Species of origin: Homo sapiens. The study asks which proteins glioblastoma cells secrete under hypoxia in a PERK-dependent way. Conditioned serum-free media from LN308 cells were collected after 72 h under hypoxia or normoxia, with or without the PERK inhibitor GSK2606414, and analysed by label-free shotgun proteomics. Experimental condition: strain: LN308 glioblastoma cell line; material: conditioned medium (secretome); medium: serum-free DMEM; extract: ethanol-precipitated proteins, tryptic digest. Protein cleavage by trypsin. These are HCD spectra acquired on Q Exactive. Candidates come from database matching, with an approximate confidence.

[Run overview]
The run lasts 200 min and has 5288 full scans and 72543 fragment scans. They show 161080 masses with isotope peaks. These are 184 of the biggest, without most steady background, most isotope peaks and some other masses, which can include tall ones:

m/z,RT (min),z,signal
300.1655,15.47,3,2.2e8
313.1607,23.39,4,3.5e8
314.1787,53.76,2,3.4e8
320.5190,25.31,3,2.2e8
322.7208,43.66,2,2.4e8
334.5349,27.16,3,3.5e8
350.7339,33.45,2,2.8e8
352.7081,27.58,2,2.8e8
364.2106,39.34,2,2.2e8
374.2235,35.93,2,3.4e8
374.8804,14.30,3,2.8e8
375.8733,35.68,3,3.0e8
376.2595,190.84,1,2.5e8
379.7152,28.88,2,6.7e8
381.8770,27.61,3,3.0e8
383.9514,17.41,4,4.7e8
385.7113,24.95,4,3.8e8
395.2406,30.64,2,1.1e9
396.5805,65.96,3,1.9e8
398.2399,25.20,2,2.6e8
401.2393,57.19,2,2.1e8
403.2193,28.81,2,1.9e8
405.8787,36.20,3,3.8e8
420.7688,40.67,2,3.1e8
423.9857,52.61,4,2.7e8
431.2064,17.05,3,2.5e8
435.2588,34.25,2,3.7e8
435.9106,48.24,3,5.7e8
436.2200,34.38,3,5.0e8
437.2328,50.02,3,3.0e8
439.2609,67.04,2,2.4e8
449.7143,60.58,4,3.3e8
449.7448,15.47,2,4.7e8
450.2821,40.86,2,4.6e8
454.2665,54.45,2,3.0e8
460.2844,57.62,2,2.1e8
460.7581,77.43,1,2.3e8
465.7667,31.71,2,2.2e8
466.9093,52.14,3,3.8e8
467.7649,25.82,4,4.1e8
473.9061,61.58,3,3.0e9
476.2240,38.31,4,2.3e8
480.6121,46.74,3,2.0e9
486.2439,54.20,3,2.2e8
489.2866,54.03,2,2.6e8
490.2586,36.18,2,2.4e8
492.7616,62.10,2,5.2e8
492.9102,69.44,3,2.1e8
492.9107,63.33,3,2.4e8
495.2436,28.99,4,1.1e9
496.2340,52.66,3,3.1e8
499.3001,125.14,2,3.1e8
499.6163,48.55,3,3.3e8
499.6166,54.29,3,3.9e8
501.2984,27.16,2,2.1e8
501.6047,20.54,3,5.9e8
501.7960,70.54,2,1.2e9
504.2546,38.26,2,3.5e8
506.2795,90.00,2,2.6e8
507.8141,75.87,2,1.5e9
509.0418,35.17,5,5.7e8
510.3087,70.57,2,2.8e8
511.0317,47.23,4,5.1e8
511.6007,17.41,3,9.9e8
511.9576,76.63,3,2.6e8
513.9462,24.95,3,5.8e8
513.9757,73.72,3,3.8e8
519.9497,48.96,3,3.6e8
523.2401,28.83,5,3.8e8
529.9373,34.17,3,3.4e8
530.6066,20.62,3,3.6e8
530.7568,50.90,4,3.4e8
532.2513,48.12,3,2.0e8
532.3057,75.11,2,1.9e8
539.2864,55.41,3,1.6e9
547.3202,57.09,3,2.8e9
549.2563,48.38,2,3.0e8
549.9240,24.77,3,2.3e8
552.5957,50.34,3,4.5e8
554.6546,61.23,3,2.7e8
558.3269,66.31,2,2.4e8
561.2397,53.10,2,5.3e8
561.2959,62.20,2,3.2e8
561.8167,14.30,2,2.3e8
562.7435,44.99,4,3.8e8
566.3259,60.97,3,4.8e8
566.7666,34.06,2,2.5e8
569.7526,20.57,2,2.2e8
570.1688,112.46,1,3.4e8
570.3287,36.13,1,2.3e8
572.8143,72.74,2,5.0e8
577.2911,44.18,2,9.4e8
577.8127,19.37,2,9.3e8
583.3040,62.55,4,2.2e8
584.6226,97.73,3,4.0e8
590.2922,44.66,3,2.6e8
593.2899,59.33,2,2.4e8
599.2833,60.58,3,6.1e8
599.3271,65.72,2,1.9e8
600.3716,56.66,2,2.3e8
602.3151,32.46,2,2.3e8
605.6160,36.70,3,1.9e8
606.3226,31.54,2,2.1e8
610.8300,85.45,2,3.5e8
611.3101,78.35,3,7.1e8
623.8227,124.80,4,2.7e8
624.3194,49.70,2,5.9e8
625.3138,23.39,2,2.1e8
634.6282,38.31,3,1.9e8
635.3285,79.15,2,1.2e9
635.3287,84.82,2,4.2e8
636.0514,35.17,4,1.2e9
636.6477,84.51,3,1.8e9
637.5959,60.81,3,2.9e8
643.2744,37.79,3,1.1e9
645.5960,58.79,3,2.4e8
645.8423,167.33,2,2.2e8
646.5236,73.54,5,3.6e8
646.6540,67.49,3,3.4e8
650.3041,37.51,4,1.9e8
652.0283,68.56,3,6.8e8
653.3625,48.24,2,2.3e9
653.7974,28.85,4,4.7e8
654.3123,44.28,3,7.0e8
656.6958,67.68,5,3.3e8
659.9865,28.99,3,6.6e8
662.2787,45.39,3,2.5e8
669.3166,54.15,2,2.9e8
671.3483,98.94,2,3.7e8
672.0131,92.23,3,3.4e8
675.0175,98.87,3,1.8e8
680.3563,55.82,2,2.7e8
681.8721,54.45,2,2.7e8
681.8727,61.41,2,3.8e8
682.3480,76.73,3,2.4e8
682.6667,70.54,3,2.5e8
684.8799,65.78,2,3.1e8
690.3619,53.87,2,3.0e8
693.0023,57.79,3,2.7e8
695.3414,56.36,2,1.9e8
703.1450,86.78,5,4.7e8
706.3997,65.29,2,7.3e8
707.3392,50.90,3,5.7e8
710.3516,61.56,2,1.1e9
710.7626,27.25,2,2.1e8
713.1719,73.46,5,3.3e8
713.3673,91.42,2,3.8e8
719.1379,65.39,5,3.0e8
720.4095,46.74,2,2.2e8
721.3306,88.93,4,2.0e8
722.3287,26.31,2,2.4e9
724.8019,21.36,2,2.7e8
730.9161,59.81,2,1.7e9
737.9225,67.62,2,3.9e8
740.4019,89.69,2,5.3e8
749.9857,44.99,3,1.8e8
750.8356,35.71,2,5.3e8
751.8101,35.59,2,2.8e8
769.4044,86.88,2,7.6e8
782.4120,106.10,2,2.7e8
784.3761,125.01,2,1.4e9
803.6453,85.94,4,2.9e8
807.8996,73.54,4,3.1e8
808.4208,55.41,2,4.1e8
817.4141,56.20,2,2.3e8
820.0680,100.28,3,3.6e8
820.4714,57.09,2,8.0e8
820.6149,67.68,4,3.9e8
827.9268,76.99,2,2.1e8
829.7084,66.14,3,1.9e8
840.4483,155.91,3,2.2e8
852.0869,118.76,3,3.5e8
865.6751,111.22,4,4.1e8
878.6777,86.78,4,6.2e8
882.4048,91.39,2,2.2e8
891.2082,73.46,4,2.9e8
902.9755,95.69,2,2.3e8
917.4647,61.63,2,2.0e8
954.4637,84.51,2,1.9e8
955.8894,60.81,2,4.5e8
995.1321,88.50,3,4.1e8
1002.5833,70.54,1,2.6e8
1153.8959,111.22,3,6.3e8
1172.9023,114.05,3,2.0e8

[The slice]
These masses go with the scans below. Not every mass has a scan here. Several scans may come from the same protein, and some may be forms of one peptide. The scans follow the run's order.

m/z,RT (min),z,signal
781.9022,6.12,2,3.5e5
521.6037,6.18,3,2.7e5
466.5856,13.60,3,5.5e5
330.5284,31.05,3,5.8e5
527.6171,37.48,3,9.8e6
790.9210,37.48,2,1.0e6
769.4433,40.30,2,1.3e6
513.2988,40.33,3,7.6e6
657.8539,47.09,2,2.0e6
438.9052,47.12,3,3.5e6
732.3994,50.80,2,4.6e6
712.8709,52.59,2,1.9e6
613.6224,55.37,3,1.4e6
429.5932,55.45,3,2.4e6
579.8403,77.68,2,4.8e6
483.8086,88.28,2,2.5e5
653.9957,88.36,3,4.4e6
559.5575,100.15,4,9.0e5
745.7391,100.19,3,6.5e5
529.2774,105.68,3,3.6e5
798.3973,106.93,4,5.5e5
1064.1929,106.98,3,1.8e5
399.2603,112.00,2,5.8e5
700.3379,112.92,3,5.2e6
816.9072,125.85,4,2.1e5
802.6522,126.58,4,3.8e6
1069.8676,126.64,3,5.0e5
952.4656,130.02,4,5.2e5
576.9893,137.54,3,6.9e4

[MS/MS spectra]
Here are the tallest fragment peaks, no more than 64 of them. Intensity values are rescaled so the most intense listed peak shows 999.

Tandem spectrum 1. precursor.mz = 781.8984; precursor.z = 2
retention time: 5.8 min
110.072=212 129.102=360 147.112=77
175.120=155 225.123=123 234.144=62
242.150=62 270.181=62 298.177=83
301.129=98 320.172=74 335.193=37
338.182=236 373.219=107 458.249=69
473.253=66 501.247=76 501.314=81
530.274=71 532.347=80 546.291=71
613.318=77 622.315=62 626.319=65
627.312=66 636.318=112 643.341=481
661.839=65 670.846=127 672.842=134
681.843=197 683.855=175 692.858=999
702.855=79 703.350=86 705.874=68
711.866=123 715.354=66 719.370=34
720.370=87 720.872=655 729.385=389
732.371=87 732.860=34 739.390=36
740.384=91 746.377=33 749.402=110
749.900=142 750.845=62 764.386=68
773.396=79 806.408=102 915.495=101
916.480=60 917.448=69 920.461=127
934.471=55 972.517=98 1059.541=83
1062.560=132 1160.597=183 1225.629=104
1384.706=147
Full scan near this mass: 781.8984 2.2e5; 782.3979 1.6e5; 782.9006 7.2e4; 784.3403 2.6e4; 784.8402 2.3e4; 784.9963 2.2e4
Peptide candidates: {"VTHYKQYPPNTSK": "99%"}
From: Nicotinamide phosphoribosyltransferase (NAMPT, P43490)
Labelled peaks:
* 110.072 = H immonium
* 129.102 = y1-H2O
* 147.112 = y1
* 234.144 = y2
* 320.172 = b3-H2O
* 335.193 = y3
* 338.182 = b3
* 473.253 = a4
* 501.247 = b4
* 530.274 = internal THYK
* 546.291 = y5
* 613.318 = y10^2
* 626.319 = y6-NH3
* 643.341 = y6
* 672.842 = y11-H2O^2
* 681.843 = y11^2
* 732.371 = y12^2
* 739.390 = b6-H2O
* 740.384 = b6-NH3
* 773.396 = parent-NH3^2
* 806.408 = y7
* 917.448 = y8-NH3
* 920.461 = b7
* 934.471 = y8
* 1062.560 = y9
* 1225.629 = y10

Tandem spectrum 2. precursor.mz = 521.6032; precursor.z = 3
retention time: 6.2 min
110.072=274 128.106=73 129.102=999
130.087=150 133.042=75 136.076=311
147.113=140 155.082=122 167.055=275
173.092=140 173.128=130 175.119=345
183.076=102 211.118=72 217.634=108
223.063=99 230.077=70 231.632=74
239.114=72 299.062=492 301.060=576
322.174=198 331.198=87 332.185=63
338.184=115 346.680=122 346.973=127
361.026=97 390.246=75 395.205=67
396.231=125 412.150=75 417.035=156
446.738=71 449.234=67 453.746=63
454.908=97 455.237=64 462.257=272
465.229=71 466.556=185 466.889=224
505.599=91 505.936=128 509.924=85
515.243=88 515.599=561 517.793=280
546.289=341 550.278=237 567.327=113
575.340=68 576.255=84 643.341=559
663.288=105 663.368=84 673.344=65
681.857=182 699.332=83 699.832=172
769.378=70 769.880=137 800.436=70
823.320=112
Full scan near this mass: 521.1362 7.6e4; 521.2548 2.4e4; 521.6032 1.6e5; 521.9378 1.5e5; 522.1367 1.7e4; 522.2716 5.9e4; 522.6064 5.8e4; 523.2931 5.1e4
Same neutral mass as scan 1, in a different charge state and at about the same time. Recurring here: scan 1's b3, y1, y5 and y6.
Peptide candidates: {"VTHYKQYPPNTSK": "99%"}
From: Nicotinamide phosphoribosyltransferase (NAMPT, P43490)
Labelled peaks:
* 110.072 = H immonium
* 129.102 = y1-H2O
* 130.087 = y1-NH3
* 136.076 = Y immonium
* 147.113 = y1
* 173.128 = a2
* 322.174 = y6^2
* 338.184 = b3
* 449.234 = y4
* 515.599 = parent-H2O^3
* 546.289 = y5
* 643.341 = y6

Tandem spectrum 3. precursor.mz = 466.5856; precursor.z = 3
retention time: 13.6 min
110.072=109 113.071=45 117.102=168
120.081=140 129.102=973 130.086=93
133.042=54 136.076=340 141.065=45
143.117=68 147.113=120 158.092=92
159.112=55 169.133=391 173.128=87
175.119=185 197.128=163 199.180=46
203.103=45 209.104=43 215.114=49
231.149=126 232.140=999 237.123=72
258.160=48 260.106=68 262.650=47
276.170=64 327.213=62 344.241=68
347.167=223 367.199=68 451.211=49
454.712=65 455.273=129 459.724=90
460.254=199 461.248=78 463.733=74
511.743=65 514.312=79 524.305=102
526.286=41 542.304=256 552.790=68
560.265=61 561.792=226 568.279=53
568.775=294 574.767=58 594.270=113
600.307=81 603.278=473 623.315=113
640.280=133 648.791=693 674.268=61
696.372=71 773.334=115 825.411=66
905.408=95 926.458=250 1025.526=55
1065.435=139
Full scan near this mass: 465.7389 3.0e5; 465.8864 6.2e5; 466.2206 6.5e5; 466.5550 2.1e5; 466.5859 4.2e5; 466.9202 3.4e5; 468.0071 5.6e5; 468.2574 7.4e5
Peptide candidates: {"KFPVTENSKGYK": "99%"}
From: Nicotinamide phosphoribosyltransferase (NAMPT, P43490)
Labelled peaks:
* 120.081 = F immonium
* 129.102 = y1-H2O
* 130.086 = y1-NH3
* 136.076 = Y immonium
* 147.113 = y1
* 258.160 = b2-H2O
* 276.170 = b2
* 367.199 = y3
* 463.733 = y8^2
* 552.790 = y10-H2O^2
* 561.792 = y10^2
* 696.372 = y6
* 825.411 = y7
* 926.458 = y8
* 1025.526 = y9

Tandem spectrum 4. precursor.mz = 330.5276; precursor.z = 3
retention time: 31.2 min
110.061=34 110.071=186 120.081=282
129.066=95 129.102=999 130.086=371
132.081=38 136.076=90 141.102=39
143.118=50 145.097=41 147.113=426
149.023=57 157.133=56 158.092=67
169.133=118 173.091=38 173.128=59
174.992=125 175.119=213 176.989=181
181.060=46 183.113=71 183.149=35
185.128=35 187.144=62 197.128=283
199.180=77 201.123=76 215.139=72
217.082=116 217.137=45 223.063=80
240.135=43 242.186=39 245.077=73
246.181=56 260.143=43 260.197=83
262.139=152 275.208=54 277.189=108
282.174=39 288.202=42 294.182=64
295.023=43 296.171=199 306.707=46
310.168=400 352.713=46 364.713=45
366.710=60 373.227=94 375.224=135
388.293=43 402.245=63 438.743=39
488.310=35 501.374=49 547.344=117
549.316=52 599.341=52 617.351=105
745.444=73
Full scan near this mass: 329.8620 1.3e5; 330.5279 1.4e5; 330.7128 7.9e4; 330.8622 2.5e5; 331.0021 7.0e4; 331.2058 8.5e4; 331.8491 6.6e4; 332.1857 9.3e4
Peptide candidates: {"LMKEILDK": "99%"}
From: Heat shock protein HSP 90-beta (HSP90AB1, P08238) (or a close relative)
Labelled peaks:
* 129.102 = y1-H2O
* 130.086 = y1-NH3
* 147.113 = y1
* 217.137 = a2
* 262.139 = y2
* 364.713 = y6-NH3^2
* 373.227 = b3
* 375.224 = y3
* 438.743 = y7^2
* 488.310 = y4
* 599.341 = y5-H2O
* 617.351 = y5
* 745.444 = y6

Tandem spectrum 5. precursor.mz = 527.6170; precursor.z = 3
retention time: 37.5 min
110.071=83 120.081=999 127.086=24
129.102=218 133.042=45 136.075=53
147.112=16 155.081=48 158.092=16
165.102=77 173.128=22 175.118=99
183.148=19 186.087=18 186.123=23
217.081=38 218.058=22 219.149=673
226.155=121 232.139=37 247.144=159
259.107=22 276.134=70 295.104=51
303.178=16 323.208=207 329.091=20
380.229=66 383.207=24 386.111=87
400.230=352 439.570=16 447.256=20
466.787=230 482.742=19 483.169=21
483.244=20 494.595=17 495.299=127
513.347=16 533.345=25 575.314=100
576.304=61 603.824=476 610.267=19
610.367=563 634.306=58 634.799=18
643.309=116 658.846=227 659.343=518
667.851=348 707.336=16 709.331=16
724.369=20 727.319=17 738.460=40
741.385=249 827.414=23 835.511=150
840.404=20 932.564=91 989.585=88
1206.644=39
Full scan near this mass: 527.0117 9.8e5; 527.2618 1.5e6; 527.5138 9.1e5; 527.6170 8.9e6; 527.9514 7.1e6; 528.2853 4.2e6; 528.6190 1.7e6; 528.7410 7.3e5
Peptide candidates: {"VFQGC[Carbamidomethyl]GPPKPLPAGR": "99%"}
From: Glypican-4 (GPC4, O75487)
Labelled peaks:
* 120.081 = F immonium
* 127.086 = internal GP-CO
* 133.042 = C(cam) immonium
* 155.081 = internal GP
* 158.092 = y1-NH3
* 175.118 = y1
* 186.087 = internal QG
* 218.058 = internal GC[Carbamidomethyl]
* 219.149 = a2
* 226.155 = internal PK
* 232.139 = y2
* 247.144 = b2
* 276.134 = internal FQ
* 303.178 = y3
* 323.208 = internal PPK
* 380.229 = internal GPPK
* 383.207 = y4-NH3
* 400.230 = y4
* 466.787 = y9^2
* 494.595 = y14^3
* 495.299 = y10^2
* 533.345 = internal PPKPL
* 575.314 = y11^2
* 603.824 = y12^2
* 610.367 = y6
* 659.343 = y13-NH3^2
* 667.851 = y13^2
* 738.460 = y7
* 741.385 = y14^2
* 835.511 = y8
* 932.564 = y9
* 989.585 = y10
* 1206.644 = y12

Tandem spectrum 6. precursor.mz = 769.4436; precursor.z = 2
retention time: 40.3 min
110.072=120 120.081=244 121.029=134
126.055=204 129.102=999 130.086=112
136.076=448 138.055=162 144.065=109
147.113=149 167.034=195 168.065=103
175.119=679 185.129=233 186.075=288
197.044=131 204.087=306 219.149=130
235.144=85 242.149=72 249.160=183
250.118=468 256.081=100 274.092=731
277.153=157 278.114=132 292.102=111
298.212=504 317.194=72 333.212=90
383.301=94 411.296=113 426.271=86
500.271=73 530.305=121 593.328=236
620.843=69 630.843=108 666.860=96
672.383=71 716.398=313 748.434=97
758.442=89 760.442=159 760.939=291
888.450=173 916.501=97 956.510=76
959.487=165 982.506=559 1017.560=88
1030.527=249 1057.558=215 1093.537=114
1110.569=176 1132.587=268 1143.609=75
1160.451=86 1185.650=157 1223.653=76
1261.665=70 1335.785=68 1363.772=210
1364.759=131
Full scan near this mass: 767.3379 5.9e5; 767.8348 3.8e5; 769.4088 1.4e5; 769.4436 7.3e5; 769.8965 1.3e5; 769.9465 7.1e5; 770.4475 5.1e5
Peptide candidates: {"LALIQPSREQVQR": "99%"}
From: Phosphoserine phosphatase (PSPH, P78330)
Labelled peaks:
* 175.119 = y1
* 185.129 = b2
* 298.212 = b3
* 383.301 = a4
* 411.296 = b4
* 426.271 = internal ALIQ
* 500.271 = y8^2
* 530.305 = y4
* 620.843 = y10^2
* 760.442 = parent-H2O^2
* 760.939 = parent-H2O^2+i
* 982.506 = y8-NH3
* 1110.569 = y9-NH3
* 1223.653 = y10-NH3
* 1363.772 = b12

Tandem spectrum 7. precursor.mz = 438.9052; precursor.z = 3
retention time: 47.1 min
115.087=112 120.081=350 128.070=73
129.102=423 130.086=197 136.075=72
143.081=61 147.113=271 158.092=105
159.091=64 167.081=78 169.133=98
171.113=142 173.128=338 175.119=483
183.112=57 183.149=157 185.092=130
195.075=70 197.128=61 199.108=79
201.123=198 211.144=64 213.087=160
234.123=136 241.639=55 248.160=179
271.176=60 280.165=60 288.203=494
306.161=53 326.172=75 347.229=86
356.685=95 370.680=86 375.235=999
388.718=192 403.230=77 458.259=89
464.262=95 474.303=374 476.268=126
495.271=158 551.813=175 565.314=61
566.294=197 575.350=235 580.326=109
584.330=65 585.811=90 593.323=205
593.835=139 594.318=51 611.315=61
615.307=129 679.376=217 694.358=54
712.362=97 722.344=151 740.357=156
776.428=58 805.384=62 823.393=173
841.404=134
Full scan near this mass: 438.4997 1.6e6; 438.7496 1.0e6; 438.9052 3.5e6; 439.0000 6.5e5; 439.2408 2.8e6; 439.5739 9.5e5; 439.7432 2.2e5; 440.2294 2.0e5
Peptide candidates: {"[Delta:H(2)C(2)]-EGIREETVSLR": "90%"}
From: Proteasome subunit beta type-1 (PSMB1, P20618)
Labelled peaks:
* 128.070 = a1
* 158.092 = y1-NH3
* 171.113 = internal GI
* 173.128 = internal TV-CO
* 175.119 = y1
* 183.112 = internal TV-H2O
* 185.092 = a2
* 195.075 = b2-H2O
* 201.123 = internal TV
* 213.087 = b2
* 241.639 = b4^2
* 271.176 = y2-NH3
* 288.203 = y2
* 306.161 = b5^2
* 326.172 = b3
* 370.680 = b6^2
* 375.235 = y3
* 464.262 = b4-H2O
* 474.303 = y4
* 495.271 = y8^2
* 551.813 = y9^2
* 575.350 = y5
* 580.326 = y10^2
* 611.315 = b5
* 712.362 = a6
* 722.344 = b6-H2O
* 740.357 = b6
* 823.393 = b7-H2O
* 841.404 = b7

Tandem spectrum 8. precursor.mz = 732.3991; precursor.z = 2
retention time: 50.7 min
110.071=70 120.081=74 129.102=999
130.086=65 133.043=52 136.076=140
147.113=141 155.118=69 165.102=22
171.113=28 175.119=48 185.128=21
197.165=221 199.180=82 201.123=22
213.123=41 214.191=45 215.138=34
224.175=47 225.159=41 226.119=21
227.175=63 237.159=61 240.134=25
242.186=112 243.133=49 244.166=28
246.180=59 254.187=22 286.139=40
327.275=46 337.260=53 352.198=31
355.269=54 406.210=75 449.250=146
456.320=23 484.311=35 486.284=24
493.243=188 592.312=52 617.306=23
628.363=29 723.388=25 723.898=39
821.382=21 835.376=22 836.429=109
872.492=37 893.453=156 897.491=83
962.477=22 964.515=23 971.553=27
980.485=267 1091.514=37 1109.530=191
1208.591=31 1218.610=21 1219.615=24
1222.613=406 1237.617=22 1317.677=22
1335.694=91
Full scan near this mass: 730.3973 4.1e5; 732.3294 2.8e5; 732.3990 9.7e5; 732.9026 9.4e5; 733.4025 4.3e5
Peptide candidates: not identified

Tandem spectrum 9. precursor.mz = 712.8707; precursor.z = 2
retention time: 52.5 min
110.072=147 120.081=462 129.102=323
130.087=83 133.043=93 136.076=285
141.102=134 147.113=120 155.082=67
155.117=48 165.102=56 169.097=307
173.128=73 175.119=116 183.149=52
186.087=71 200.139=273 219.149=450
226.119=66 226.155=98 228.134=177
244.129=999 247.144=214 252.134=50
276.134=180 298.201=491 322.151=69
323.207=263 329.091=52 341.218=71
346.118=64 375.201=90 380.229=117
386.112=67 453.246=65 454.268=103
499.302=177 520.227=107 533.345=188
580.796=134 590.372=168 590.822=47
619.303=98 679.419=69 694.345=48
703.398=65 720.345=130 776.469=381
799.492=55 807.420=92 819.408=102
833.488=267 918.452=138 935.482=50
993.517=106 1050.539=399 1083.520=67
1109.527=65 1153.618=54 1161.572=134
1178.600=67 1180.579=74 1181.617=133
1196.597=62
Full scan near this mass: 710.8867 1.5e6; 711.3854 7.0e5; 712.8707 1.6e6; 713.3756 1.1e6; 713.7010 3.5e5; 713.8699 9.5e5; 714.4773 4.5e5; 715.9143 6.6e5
Compared with scan 5, this peptide measures about 156.10 Da lighter. Recurring here: scan 5's b2. Shifted by that mass: scan 5's y4 to 244.129 (y3 here), y6 to 454.268 (y5 here), y8 to 679.419 (y7 here), y9 to 776.469 (y8 here), y10 to 833.488 (y9 here).
Peptide candidates: {"VFQGC[Carbamidomethyl]GPPKPLPAG": "99%"}
From: Glypican-4 (GPC4, O75487)
Labelled peaks:
* 120.081 = F immonium
* 133.043 = C(cam) immonium
* 141.102 = internal PA-CO
* 155.082 = internal GP
* 169.097 = internal PA
* 186.087 = internal QG
* 219.149 = a2
* 226.119 = y3-H2O
* 226.155 = internal PK
* 244.129 = y3
* 247.144 = b2
* 252.134 = internal GPP
* 276.134 = internal FQ
* 323.207 = internal PPK
* 346.118 = internal QGC[Carbamidomethyl]
* 375.201 = b3
* 380.229 = internal GPPK
* 454.268 = y5
* 533.345 = internal PPKPL
* 679.419 = y7
* 776.469 = y8
* 833.488 = y9
* 993.517 = y10
* 1050.539 = y11
* 1153.618 = a11
* 1161.572 = y12-NH3
* 1178.600 = y12
* 1181.617 = b11

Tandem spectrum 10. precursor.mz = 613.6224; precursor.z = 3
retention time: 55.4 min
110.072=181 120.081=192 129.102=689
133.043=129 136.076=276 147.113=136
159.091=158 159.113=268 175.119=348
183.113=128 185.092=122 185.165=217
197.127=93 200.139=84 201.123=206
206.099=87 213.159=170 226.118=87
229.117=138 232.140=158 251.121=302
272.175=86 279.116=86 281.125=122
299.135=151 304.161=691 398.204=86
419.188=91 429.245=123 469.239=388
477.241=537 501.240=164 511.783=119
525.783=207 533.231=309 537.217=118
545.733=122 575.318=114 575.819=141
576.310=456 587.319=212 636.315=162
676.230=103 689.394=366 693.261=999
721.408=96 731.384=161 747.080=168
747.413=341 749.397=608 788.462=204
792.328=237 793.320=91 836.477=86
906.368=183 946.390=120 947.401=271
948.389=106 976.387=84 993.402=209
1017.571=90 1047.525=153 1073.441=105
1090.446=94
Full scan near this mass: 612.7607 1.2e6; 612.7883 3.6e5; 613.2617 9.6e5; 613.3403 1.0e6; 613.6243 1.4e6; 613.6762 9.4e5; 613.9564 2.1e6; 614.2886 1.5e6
Peptide candidates: {"KFWSSLPSNVC[Carbamidomethyl]NDER": "99%"}
From: Glypican-4 (GPC4, O75487)
Labelled peaks:
* 120.081 = F immonium
* 133.043 = C(cam) immonium
* 159.091 = W immonium
* 175.119 = y1
* 281.125 = internal PSN-H2O
* 299.135 = internal PSN
* 304.161 = y2
* 398.204 = internal PSNV
* 419.188 = y3
* 533.231 = y4
* 537.217 = y9-NH3^2
* 545.733 = y9^2
* 636.315 = b5
* 676.230 = y5-NH3
* 693.261 = y5
* 731.384 = b6-H2O
* 749.397 = b6
* 792.328 = y6
* 906.368 = y7
* 976.387 = y8-NH3
* 993.402 = y8
* 1047.525 = b9
Probable co-eluting peptide: LDKSQIHDIVLVGGSTR (3+), giving b2 229.117, y5 477.241, y6 576.310, y7 689.394, y8 788.462

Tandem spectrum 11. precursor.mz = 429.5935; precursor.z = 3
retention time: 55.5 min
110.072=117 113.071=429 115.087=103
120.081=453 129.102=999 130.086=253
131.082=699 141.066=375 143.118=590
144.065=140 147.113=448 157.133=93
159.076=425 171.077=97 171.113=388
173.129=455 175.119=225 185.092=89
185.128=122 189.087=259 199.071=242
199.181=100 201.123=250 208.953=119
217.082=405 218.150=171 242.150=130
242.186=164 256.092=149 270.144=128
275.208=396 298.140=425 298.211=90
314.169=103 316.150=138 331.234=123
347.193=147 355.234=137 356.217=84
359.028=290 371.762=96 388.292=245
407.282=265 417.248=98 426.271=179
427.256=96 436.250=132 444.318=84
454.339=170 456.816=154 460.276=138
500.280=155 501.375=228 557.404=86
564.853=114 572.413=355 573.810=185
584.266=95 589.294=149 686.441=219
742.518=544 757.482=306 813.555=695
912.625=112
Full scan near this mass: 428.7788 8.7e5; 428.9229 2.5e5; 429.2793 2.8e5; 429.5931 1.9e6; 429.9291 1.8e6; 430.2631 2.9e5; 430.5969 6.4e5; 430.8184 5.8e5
Peptide candidates: {"GTDTVAGLALIKK": "99%"}
From: Nicotinamide phosphoribosyltransferase (NAMPT, P43490)
Labelled peaks:
* 129.102 = y1-H2O
* 130.086 = y1-NH3
* 131.082 = a2
* 141.066 = b2-H2O
* 147.113 = y1
* 159.076 = b2
* 242.150 = internal AGL
* 256.092 = b3-H2O
* 275.208 = y2
* 298.140 = internal DTV-H2O
* 298.211 = internal LAL
* 316.150 = internal DTV
* 355.234 = internal GLAL
* 371.762 = y7^2
* 388.292 = y3
* 407.282 = y8^2
* 456.816 = y9^2
* 501.375 = y4
* 564.853 = y11^2
* 572.413 = y5
* 584.266 = b7-H2O
* 742.518 = y7
* 813.555 = y8
* 912.625 = y9

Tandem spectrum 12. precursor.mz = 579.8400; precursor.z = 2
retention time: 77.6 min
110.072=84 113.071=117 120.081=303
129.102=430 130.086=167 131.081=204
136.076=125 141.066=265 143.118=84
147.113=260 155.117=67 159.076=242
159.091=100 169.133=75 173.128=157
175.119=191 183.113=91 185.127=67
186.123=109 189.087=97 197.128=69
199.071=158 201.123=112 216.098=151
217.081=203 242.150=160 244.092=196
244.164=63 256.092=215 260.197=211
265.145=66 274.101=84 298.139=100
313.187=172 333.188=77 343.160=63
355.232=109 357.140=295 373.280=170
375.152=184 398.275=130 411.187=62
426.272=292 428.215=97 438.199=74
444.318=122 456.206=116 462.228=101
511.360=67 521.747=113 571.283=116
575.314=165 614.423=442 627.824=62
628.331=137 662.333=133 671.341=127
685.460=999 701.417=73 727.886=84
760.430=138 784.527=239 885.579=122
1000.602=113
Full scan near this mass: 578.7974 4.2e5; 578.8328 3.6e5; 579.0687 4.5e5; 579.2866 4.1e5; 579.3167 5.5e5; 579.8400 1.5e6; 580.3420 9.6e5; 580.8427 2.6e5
Relative to scan 11, this peptide measures about 128.09 Da lighter. Shared peaks include scan 11's b2 and y1. Moved by the same mass: scan 11's y3 to 260.197 (y2 here), y4 to 373.280 (y3 here), y5 to 444.318 (y4 here), y7 to 614.423 (y6 here), y8 to 685.460 (y7 here).
Peptide candidates: {"GTDTVAGLALIK": "99%"}
From: Nicotinamide phosphoribosyltransferase (NAMPT, P43490)
Labelled peaks:
* 129.102 = y1-H2O
* 130.086 = y1-NH3
* 131.081 = a2
* 141.066 = b2-H2O
* 147.113 = y1
* 159.076 = b2
* 173.128 = internal TV-CO
* 183.113 = internal TV-H2O
* 185.127 = internal LA
* 189.087 = internal TD-CO
* 199.071 = internal TD-H2O
* 201.123 = internal TV
* 217.081 = internal TD
* 242.150 = internal AGL
* 256.092 = b3-H2O
* 260.197 = y2
* 274.101 = b3
* 313.187 = internal AGLA
* 355.232 = internal GLAL
* 357.140 = b4-H2O
* 373.280 = y3
* 375.152 = b4
* 444.318 = y4
* 456.206 = b5-H2O
* 614.423 = y6
* 685.460 = y7
* 784.527 = y8
* 885.579 = y9
* 1000.602 = y10

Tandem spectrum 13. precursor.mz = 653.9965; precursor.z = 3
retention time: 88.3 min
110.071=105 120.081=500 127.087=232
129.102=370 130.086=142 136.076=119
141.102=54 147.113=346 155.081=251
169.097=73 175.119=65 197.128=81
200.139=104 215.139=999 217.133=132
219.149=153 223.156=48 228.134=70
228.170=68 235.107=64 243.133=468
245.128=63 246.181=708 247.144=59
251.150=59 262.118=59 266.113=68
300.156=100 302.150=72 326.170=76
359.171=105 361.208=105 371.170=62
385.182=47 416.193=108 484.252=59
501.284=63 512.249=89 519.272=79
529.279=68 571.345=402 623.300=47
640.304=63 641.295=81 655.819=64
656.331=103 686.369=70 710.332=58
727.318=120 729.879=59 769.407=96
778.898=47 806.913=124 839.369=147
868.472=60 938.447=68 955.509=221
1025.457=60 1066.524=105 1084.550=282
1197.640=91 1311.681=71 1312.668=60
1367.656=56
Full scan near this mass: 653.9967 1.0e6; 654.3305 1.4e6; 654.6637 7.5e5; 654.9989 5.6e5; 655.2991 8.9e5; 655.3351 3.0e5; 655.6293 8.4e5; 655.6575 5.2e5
Peptide candidates: {"LEGPFNIESVM[Carbamidomethyl]DPIDVK": "25%", "LEGPFNIE[Carbamidomethyl]SVMDPIDVK": "5%"}
These differ only in where the modification sits.
From: Glypican-4 (GPC4, O75487) (or a close relative), if the peptide is right
Labelled peaks (first sequence):
* 120.081 = F immonium
* 127.087 = internal GP-CO
* 129.102 = y1-H2O
* 130.086 = y1-NH3
* 147.113 = y1
* 155.081 = internal GP
* 200.139 = internal NI-CO
* 215.139 = a2
* 217.133 = internal PF-CO
* 228.134 = internal NI
* 228.170 = y2-H2O
* 243.133 = b2
* 245.128 = internal PF
* 246.181 = y2
* 262.118 = internal FN
* 300.156 = b3
* 302.150 = internal GPF
* 326.170 = internal DPI
* 359.171 = internal PFN
* 361.208 = y3
* 416.193 = internal GPFN
* 571.345 = y5
* 640.304 = b6-H2O
* 641.295 = b6-NH3
* 686.369 = y6

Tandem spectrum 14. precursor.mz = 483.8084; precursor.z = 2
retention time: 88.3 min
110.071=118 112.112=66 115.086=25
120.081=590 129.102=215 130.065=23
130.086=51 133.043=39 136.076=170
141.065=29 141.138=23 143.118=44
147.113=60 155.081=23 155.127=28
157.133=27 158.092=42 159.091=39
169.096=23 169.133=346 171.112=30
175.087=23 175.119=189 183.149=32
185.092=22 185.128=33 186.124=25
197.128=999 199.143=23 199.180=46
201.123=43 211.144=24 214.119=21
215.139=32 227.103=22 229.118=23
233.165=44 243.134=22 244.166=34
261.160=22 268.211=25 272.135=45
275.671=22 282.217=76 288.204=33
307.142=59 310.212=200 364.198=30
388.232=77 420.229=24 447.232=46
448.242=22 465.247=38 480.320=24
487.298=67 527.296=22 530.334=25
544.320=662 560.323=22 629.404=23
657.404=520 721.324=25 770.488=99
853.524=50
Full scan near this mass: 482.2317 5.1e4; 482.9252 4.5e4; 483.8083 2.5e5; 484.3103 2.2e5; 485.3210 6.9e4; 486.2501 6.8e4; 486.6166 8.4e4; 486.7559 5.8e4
Peptide candidates: {"[Delta:H(2)C(2)]-LGIIGVVNR": "70%"}
From: Dynamin-1-like protein (DNM1L, O00429), if the peptide is right
Labelled peaks:
* 112.112 = a1
* 143.118 = internal GI-CO
* 158.092 = y1-NH3
* 169.133 = a2
* 171.112 = internal GI
* 175.119 = y1
* 186.124 = internal VN-CO
* 197.128 = b2
* 199.143 = internal VV
* 214.119 = internal VN
* 272.135 = y2-NH3
* 282.217 = a3
* 310.212 = b3
* 388.232 = y3
* 480.320 = b5
* 487.298 = y4
* 527.296 = y5-NH3
* 544.320 = y5
* 657.404 = y6
* 770.488 = y7

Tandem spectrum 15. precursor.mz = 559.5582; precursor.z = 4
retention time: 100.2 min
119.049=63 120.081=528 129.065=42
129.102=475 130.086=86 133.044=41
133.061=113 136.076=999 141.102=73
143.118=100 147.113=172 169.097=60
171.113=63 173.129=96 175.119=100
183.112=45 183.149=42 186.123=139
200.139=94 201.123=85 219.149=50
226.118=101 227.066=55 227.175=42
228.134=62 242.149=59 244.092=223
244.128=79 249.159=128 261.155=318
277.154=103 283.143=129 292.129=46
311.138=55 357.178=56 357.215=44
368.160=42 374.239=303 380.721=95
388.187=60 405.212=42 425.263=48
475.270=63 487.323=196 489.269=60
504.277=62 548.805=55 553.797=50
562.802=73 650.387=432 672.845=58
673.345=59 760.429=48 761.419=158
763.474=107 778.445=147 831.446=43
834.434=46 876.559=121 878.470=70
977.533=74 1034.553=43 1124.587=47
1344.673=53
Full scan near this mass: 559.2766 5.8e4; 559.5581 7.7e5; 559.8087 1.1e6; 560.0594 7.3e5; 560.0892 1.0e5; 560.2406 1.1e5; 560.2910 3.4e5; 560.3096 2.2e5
Peptide candidates: {"KVKYEETVFYGLQYILNK": "99%"}
From: Nicotinamide phosphoribosyltransferase (NAMPT, P43490)
Labelled peaks:
* 120.081 = F immonium
* 129.102 = y1-H2O
* 130.086 = y1-NH3
* 136.076 = Y immonium
* 143.118 = internal GL-CO
* 147.113 = y1
* 171.113 = internal GL
* 173.129 = internal TV-CO
* 183.112 = internal TV-H2O
* 200.139 = internal LN-CO
* 201.123 = internal TV
* 227.175 = internal IL
* 228.134 = internal LN
* 242.149 = internal LQ
* 244.128 = y2-NH3
* 249.159 = internal YI-CO
* 261.155 = y2
* 277.154 = internal YI
* 283.143 = internal FY-CO
* 292.129 = internal QY
* 311.138 = internal FY
* 357.215 = y3-NH3
* 368.160 = internal FYG
* 374.239 = y3
* 405.212 = internal LQY
* 487.323 = y4
* 489.269 = b8^2
* 553.797 = b9-H2O^2
* 562.802 = b9^2
* 650.387 = y5
* 672.845 = b11^2
* 673.345 = b11^2+i
* 761.419 = y6-NH3
* 778.445 = y6
* 977.533 = b8
* 1124.587 = b9
* 1344.673 = b11

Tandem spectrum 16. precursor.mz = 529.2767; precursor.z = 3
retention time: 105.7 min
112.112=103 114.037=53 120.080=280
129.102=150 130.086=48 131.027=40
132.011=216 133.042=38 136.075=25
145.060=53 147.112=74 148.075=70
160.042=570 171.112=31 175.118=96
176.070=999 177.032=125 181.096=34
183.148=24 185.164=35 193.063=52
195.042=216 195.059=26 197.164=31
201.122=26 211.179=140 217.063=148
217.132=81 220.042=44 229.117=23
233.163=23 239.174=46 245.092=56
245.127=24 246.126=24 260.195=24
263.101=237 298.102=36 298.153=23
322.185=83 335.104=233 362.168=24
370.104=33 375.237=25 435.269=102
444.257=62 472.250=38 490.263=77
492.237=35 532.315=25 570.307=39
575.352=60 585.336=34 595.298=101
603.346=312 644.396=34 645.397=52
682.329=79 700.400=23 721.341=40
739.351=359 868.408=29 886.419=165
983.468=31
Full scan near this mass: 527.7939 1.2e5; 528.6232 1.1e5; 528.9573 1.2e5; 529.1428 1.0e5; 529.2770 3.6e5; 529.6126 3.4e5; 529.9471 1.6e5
Peptide candidates: {"KVFDLPFGSC[Carbamidomethyl]LFR": "99%"}
From: BMP-binding endothelial regulator protein (BMPER, Q8N8U9)
Labelled peaks:
* 120.080 = F immonium
* 133.042 = C(cam) immonium
* 175.118 = y1
* 298.153 = y4^2
* 322.185 = y2
* 362.168 = internal VFD
* 375.237 = b3
* 435.269 = y3
* 472.250 = b4-H2O
* 490.263 = b4
* 492.237 = y8^2
* 575.352 = a5
* 585.336 = b5-H2O
* 595.298 = y4
* 603.346 = b5
* 682.329 = y5
* 700.400 = b6
* 721.341 = y6-H2O
* 739.351 = y6
* 868.408 = y7-H2O
* 886.419 = y7
* 983.468 = y8

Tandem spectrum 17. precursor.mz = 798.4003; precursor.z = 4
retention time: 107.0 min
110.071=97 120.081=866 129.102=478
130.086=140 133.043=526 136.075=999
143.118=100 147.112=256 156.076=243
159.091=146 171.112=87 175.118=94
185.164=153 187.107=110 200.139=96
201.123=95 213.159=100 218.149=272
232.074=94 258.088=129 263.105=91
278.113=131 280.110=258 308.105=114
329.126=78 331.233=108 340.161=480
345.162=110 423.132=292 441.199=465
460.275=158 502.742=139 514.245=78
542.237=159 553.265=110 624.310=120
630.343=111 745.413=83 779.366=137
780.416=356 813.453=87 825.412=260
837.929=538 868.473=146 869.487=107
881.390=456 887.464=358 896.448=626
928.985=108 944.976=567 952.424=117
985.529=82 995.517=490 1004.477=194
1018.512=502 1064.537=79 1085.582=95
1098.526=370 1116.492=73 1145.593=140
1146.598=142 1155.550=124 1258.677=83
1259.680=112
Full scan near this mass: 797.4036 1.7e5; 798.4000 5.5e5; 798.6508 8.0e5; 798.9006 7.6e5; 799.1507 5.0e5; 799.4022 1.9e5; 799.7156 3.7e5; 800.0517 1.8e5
Peptide candidates: {"KLFYSADAVC[Carbamidomethyl]FDVDSTVIREEGIDELAK": "90%"}
From: Phosphoserine phosphatase (PSPH, P78330)
Labelled peaks:
* 120.081 = F immonium
* 129.102 = y1-H2O
* 130.086 = y1-NH3
* 133.043 = C(cam) immonium
* 136.075 = Y immonium
* 143.118 = internal AV-CO
* 147.112 = y1
* 171.112 = internal AV
* 185.164 = internal VI-CO
* 200.139 = y2-H2O
* 201.123 = y2-NH3
* 213.159 = internal VI
* 218.149 = y2
* 263.105 = internal FD
* 280.110 = internal C[Carbamidomethyl]F-CO
* 308.105 = internal C[Carbamidomethyl]F
* 331.233 = y3
* 423.132 = internal C[Carbamidomethyl]FD
* 460.275 = y4
* 745.413 = y7
* 780.416 = y14^2
* 825.412 = b7
* 837.929 = y15^2
* 887.464 = y16^2
* 896.448 = b8
* 944.976 = y17^2
* 995.517 = b9
* 1018.512 = y18^2
* 1098.526 = y19^2
* 1155.550 = b10

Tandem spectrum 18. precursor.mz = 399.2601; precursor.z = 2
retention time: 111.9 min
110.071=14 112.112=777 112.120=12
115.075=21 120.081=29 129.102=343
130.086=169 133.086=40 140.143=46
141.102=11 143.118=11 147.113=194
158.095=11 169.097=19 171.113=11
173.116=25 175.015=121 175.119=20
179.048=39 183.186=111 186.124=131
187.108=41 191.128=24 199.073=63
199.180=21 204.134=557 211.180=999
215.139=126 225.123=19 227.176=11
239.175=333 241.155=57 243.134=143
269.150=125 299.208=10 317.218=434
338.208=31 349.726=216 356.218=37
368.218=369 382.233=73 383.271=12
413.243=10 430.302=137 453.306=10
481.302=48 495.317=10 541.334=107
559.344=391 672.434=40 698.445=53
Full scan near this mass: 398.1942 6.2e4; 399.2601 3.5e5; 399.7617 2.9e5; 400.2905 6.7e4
Peptide candidates: {"[Delta:H(2)C(2)]-VLEILGK": "80%"}
From: Nicotinamide phosphoribosyltransferase (NAMPT, P43490), if the peptide is right
Labelled peaks:
* 129.102 = y1-H2O
* 130.086 = y1-NH3
* 143.118 = internal LG-CO
* 147.113 = y1
* 171.113 = internal LG
* 186.124 = y2-H2O
* 187.108 = y2-NH3
* 199.180 = internal IL-CO
* 204.134 = y2
* 211.180 = a2
* 215.139 = internal LE-CO
* 225.123 = internal LE-H2O
* 227.176 = internal IL
* 239.175 = b2
* 243.134 = internal LE
* 299.208 = y3-H2O
* 317.218 = y3
* 338.208 = internal LEI-H2O
* 356.218 = internal LEI
* 368.218 = b3
* 430.302 = y4
* 453.306 = a4
* 481.302 = b4
* 541.334 = y5-H2O
* 559.344 = y5
* 672.434 = y6

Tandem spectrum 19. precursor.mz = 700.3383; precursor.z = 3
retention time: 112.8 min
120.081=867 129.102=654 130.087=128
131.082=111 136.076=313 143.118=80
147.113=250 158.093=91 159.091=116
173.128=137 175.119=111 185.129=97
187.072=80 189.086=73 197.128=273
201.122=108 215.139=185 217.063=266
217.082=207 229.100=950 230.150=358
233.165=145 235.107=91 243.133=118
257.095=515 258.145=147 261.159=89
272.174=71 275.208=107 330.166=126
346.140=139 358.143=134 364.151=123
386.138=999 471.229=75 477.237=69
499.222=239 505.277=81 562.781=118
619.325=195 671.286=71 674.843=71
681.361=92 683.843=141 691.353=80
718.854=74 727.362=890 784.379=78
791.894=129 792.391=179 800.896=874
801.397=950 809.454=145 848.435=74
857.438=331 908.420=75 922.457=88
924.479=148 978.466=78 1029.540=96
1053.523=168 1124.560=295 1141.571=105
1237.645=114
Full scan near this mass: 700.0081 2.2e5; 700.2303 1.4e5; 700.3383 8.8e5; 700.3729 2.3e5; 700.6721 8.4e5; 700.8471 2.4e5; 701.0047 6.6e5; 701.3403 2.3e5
Peptide candidates: {"C[Pyro-carbamidomethyl]LELFSELAEDKENYKK": "75%"}
From: Heat shock protein HSP 90-beta (HSP90AB1, P08238), if the peptide is right
Labelled peaks:
* 120.081 = F immonium
* 129.102 = y1-H2O
* 130.087 = y1-NH3
* 136.076 = Y immonium
* 147.113 = y1
* 185.129 = internal LA
* 189.086 = internal SE-CO
* 215.139 = internal LE-CO
* 217.082 = internal SE
* 229.100 = a2
* 230.150 = internal KE-CO
* 233.165 = internal LF-CO
* 235.107 = internal FS
* 243.133 = internal LE
* 257.095 = b2
* 258.145 = internal KE
* 261.159 = internal LF
* 275.208 = y2
* 330.166 = internal SEL
* 346.140 = internal FSE-H2O
* 358.143 = a3
* 364.151 = internal FSE
* 386.138 = b3
* 471.229 = a4
* 477.237 = internal ELFS
* 499.222 = b4
* 562.781 = y9^2
* 619.325 = y10^2
* 674.843 = y11-H2O^2
* 681.361 = y5
* 683.843 = y11^2
* 718.854 = y12-NH3^2
* 727.362 = y12^2
* 791.894 = y13-H2O^2
* 792.391 = y13-H2O^2+i
* 800.896 = y13^2
* 801.397 = y13^2+i
* 809.454 = y6
* 848.435 = y14-H2O^2
* 857.438 = y14^2
* 924.479 = y7
* 1053.523 = y8
* 1124.560 = y9
* 1237.645 = y10

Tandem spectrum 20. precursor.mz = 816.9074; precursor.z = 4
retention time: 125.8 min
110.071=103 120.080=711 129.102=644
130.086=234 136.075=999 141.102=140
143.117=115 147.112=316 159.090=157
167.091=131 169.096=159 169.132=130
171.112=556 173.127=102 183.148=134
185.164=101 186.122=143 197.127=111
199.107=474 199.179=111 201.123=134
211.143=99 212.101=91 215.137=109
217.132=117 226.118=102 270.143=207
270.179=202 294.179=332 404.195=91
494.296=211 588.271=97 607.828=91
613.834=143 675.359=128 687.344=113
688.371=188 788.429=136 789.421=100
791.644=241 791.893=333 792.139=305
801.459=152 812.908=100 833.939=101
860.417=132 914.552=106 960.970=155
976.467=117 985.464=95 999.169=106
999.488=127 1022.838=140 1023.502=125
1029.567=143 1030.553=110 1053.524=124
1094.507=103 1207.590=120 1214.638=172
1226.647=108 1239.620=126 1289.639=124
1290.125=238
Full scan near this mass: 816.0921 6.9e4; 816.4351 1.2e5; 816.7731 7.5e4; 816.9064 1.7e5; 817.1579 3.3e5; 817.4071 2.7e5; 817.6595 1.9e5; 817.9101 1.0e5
Peptide candidates: {"TPAGNFVTLEEGKGDLEEYGQDLLH[Carbamidomethyl]TVFK": "90%"}
From: Nicotinamide phosphoribosyltransferase (NAMPT, P43490)
Labelled peaks:
* 110.071 = H immonium
* 120.080 = F immonium
* 129.102 = y1-H2O
* 130.086 = y1-NH3
* 136.075 = Y immonium
* 141.102 = internal PA-CO
* 147.112 = y1
* 169.096 = internal PA
* 171.112 = a2
* 173.127 = internal VT-CO
* 186.122 = internal GK
* 197.127 = y3^2
* 199.107 = b2
* 201.123 = internal VT
* 215.137 = internal TL
* 226.118 = internal PAG
* 270.143 = b3
* 294.179 = y2
* 494.296 = y4
* 588.271 = b6
* 607.828 = y10^2
* 687.344 = b7
* 688.371 = y5
* 791.644 = y28^4
* 791.893 = y28^4+i
* 792.139 = y28^4+2i
* 801.459 = y6
* 914.552 = y7
* 960.970 = y16^2
* 999.169 = y26^3
* 1022.838 = y27^3
* 1029.567 = y8
* 1053.524 = y18^2
* 1214.638 = y10
* 1289.639 = y22^2

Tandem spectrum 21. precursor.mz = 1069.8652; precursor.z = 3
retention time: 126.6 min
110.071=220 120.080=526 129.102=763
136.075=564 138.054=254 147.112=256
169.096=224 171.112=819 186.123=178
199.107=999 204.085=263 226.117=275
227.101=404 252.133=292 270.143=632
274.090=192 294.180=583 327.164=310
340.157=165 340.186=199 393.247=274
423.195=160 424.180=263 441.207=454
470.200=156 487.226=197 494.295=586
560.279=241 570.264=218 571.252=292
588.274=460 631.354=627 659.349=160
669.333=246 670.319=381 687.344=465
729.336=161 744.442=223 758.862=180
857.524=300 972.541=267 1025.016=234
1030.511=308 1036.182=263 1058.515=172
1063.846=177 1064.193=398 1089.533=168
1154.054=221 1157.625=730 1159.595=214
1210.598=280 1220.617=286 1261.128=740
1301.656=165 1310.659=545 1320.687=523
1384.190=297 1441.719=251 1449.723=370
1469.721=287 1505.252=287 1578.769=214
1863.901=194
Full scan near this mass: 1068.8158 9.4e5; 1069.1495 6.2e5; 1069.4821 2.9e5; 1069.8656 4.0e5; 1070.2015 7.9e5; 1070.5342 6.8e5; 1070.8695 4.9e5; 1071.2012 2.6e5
Compared with scan 20, this peptide measures about 57.03 Da lighter. Recurring here: that scan's b2, b3, b6, b7, y1, y2 and y4. Moved by the same mass: that scan's y5 to 631.354, y6 to 744.442, y7 to 857.524, y8 to 972.541, y10 to 1157.625.
Peptide candidates: {"TPAGNFVTLEEGKGDLEEYGQDLLHTVFK": "99%"}
From: Nicotinamide phosphoribosyltransferase (NAMPT, P43490)
Labelled peaks:
* 110.071 = H immonium
* 120.080 = F immonium
* 129.102 = y1-H2O
* 136.075 = Y immonium
* 147.112 = y1
* 169.096 = internal PA
* 171.112 = a2
* 186.123 = internal GK
* 199.107 = b2
* 226.117 = internal PAG
* 252.133 = b3-H2O
* 270.143 = b3
* 294.180 = y2
* 327.164 = b4
* 340.157 = internal PAGN
* 393.247 = y3
* 423.195 = b5-H2O
* 424.180 = b5-NH3
* 441.207 = b5
* 487.226 = internal PAGNF
* 494.295 = y4
* 560.279 = a6
* 570.264 = b6-H2O
* 571.252 = b6-NH3
* 588.274 = b6
* 631.354 = y5
* 659.349 = a7
* 669.333 = b7-H2O
* 670.319 = b7-NH3
* 687.344 = b7
* 744.442 = y6
* 758.862 = b15^2
* 857.524 = y7
* 972.541 = y8
* 1025.016 = y18^2
* 1030.511 = b10
* 1036.182 = y28^3
* 1064.193 = parent-NH3^3
* 1089.533 = y19^2
* 1154.054 = y20^2
* 1157.625 = y10
* 1210.598 = y21^2
* 1261.128 = y22^2
* 1301.656 = y23-H2O^2
* 1310.659 = y23^2
* 1320.687 = y11
* 1384.190 = y24^2
* 1449.723 = y12
* 1469.721 = y26^2
* 1578.769 = y13
* 1863.901 = y16

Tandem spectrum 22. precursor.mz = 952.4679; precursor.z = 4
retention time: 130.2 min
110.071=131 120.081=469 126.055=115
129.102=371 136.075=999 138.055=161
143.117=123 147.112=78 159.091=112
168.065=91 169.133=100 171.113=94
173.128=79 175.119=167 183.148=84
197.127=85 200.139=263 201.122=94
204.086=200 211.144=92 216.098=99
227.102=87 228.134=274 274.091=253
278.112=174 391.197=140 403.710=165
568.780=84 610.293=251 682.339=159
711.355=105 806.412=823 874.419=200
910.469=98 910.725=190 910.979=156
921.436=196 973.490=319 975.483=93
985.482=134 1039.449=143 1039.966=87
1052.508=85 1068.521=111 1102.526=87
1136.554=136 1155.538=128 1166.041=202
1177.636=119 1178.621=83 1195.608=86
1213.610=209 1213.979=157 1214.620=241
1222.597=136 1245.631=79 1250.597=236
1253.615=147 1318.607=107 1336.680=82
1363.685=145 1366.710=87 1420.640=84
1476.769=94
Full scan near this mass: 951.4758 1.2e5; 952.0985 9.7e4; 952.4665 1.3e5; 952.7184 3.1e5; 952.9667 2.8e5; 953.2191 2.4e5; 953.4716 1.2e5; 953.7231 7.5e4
Peptide candidates: {"RFFPYYVYNIIGGLDEEGKGAVYSFDPVGSYQR": "90%"}
From: Proteasome subunit beta type-1 (PSMB1, P20618)
Labelled peaks:
* 120.081 = F immonium
* 136.075 = Y immonium
* 143.117 = internal IG-CO
* 169.133 = internal PV-CO
* 171.113 = internal IG
* 175.119 = y1
* 197.127 = internal PV
* 200.139 = internal NI-CO
* 228.134 = internal NI
* 278.112 = internal YN
* 391.197 = internal YNI
* 403.710 = y7^2
* 568.780 = b8^2
* 610.293 = y5
* 682.339 = b10^2
* 711.355 = b5
* 806.412 = y7
* 874.419 = b6
* 921.436 = y8
* 973.490 = b7
* 1068.521 = y9
* 1136.554 = b8
* 1155.538 = y10
* 1166.041 = y22^2
* 1195.608 = b21^2
* 1222.597 = y23^2
* 1250.597 = b9
* 1318.607 = y11
* 1363.685 = b10
* 1476.769 = b11

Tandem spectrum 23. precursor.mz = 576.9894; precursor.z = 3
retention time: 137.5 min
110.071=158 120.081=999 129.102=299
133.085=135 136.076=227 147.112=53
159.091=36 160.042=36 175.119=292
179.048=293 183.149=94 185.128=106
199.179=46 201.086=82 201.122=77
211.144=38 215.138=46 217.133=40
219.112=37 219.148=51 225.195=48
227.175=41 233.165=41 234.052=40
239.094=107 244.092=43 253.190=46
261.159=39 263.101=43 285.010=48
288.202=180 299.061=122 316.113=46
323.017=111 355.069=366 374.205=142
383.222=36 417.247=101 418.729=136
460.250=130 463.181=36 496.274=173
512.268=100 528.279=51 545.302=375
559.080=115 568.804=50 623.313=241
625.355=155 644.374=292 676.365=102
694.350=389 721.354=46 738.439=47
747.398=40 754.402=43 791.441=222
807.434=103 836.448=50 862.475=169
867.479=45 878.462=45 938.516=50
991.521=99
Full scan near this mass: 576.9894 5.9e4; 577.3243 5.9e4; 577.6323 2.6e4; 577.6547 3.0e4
Peptide candidates: {"[Delta:H(2)C(2)]-VKEEIIEAFVQELR": "80%"}
From: Vasodilator-stimulated phosphoprotein (VASP, P50552), if the peptide is right
Labelled peaks:
* 120.081 = F immonium
* 175.119 = y1
* 288.202 = y2
* 417.247 = y3
* 512.268 = b4
* 528.279 = y4-NH3
* 545.302 = y4
* 625.355 = b5
* 644.374 = y5
* 738.439 = b6
* 791.441 = y6
* 862.475 = y7
* 867.479 = b7
* 938.516 = b8
* 991.521 = y8

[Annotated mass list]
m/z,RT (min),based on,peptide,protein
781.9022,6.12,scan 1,VTHYKQYPPNTSK,NAMPT
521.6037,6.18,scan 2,VTHYKQYPPNTSK,NAMPT
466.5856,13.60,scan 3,KFPVTENSKGYK,NAMPT
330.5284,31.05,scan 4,LMKEILDK,HSP90AB1 (or a close relative)
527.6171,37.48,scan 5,VFQGC[Carbamidomethyl]GPPKPLPAGR,GPC4
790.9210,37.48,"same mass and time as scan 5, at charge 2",VFQGC[Carbamidomethyl]GPPKPLPAGR,GPC4
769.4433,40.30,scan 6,LALIQPSREQVQR,PSPH
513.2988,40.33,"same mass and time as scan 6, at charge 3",LALIQPSREQVQR,PSPH
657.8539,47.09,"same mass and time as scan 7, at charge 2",[Delta:H(2)C(2)]-EGIREETVSLR,PSMB1
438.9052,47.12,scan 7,[Delta:H(2)C(2)]-EGIREETVSLR,PSMB1
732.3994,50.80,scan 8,unlabelled,-
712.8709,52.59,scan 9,VFQGC[Carbamidomethyl]GPPKPLPAG,GPC4
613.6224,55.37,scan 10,KFWSSLPSNVC[Carbamidomethyl]NDER,GPC4
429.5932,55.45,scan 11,GTDTVAGLALIKK,NAMPT
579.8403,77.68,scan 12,GTDTVAGLALIK,NAMPT
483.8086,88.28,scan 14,[Delta:H(2)C(2)]-LGIIGVVNR (uncertain),"DNM1L, if the peptide is right"
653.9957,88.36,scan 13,LEGPFNIESVM[Carbamidomethyl]DPIDVK (only a guess),"GPC4 (or a close relative), if the peptide is right"
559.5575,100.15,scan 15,KVKYEETVFYGLQYILNK,NAMPT
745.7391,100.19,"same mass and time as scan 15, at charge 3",KVKYEETVFYGLQYILNK,NAMPT
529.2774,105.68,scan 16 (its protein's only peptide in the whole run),KVFDLPFGSC[Carbamidomethyl]LFR,BMPER (rests on one peptide)
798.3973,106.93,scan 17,KLFYSADAVC[Carbamidomethyl]FDVDSTVIREEGIDELAK,PSPH
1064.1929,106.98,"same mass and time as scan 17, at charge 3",KLFYSADAVC[Carbamidomethyl]FDVDSTVIREEGIDELAK,PSPH
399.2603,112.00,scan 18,[Delta:H(2)C(2)]-VLEILGK (uncertain),"NAMPT, if the peptide is right"
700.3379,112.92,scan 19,C[Pyro-carbamidomethyl]LELFSELAEDKENYKK (uncertain),"HSP90AB1, if the peptide is right"
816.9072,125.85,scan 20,TPAGNFVTLEEGKGDLEEYGQDLLH[Carbamidomethyl]TVFK,NAMPT
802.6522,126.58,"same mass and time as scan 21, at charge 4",TPAGNFVTLEEGKGDLEEYGQDLLHTVFK,NAMPT
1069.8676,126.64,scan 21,TPAGNFVTLEEGKGDLEEYGQDLLHTVFK,NAMPT
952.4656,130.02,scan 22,RFFPYYVYNIIGGLDEEGKGAVYSFDPVGSYQR,PSMB1
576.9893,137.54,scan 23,[Delta:H(2)C(2)]-VKEEIIEAFVQELR (uncertain),"VASP, if the peptide is right"

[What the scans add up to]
- Scans 1, 2, 3, 11, 12, 15, 20 and 21: 6 peptides of Nicotinamide phosphoribosyltransferase (NAMPT, P43490). These scans cover residues 20-32, 51-68, 217-229, 331-342 and 435-463 of its 491 residues. Scan 18 may belong here too.
- Scans 5, 9 and 10: 3 peptides of Glypican-4 (GPC4, O75487). These scans cover residues 337-351 and 398-412 of its 556 residues. Scan 13 may belong here too.
- Scans 6 and 17: 2 peptides of Phosphoserine phosphatase (PSPH, P78330). These scans cover residues 9-36 and 66-78 of its 225 residues.
- Scans 7 and 22: 2 peptides of Proteasome subunit beta type-1 (PSMB1, P20618). These scans cover residues 128-160 and 229-239 of its 241 residues.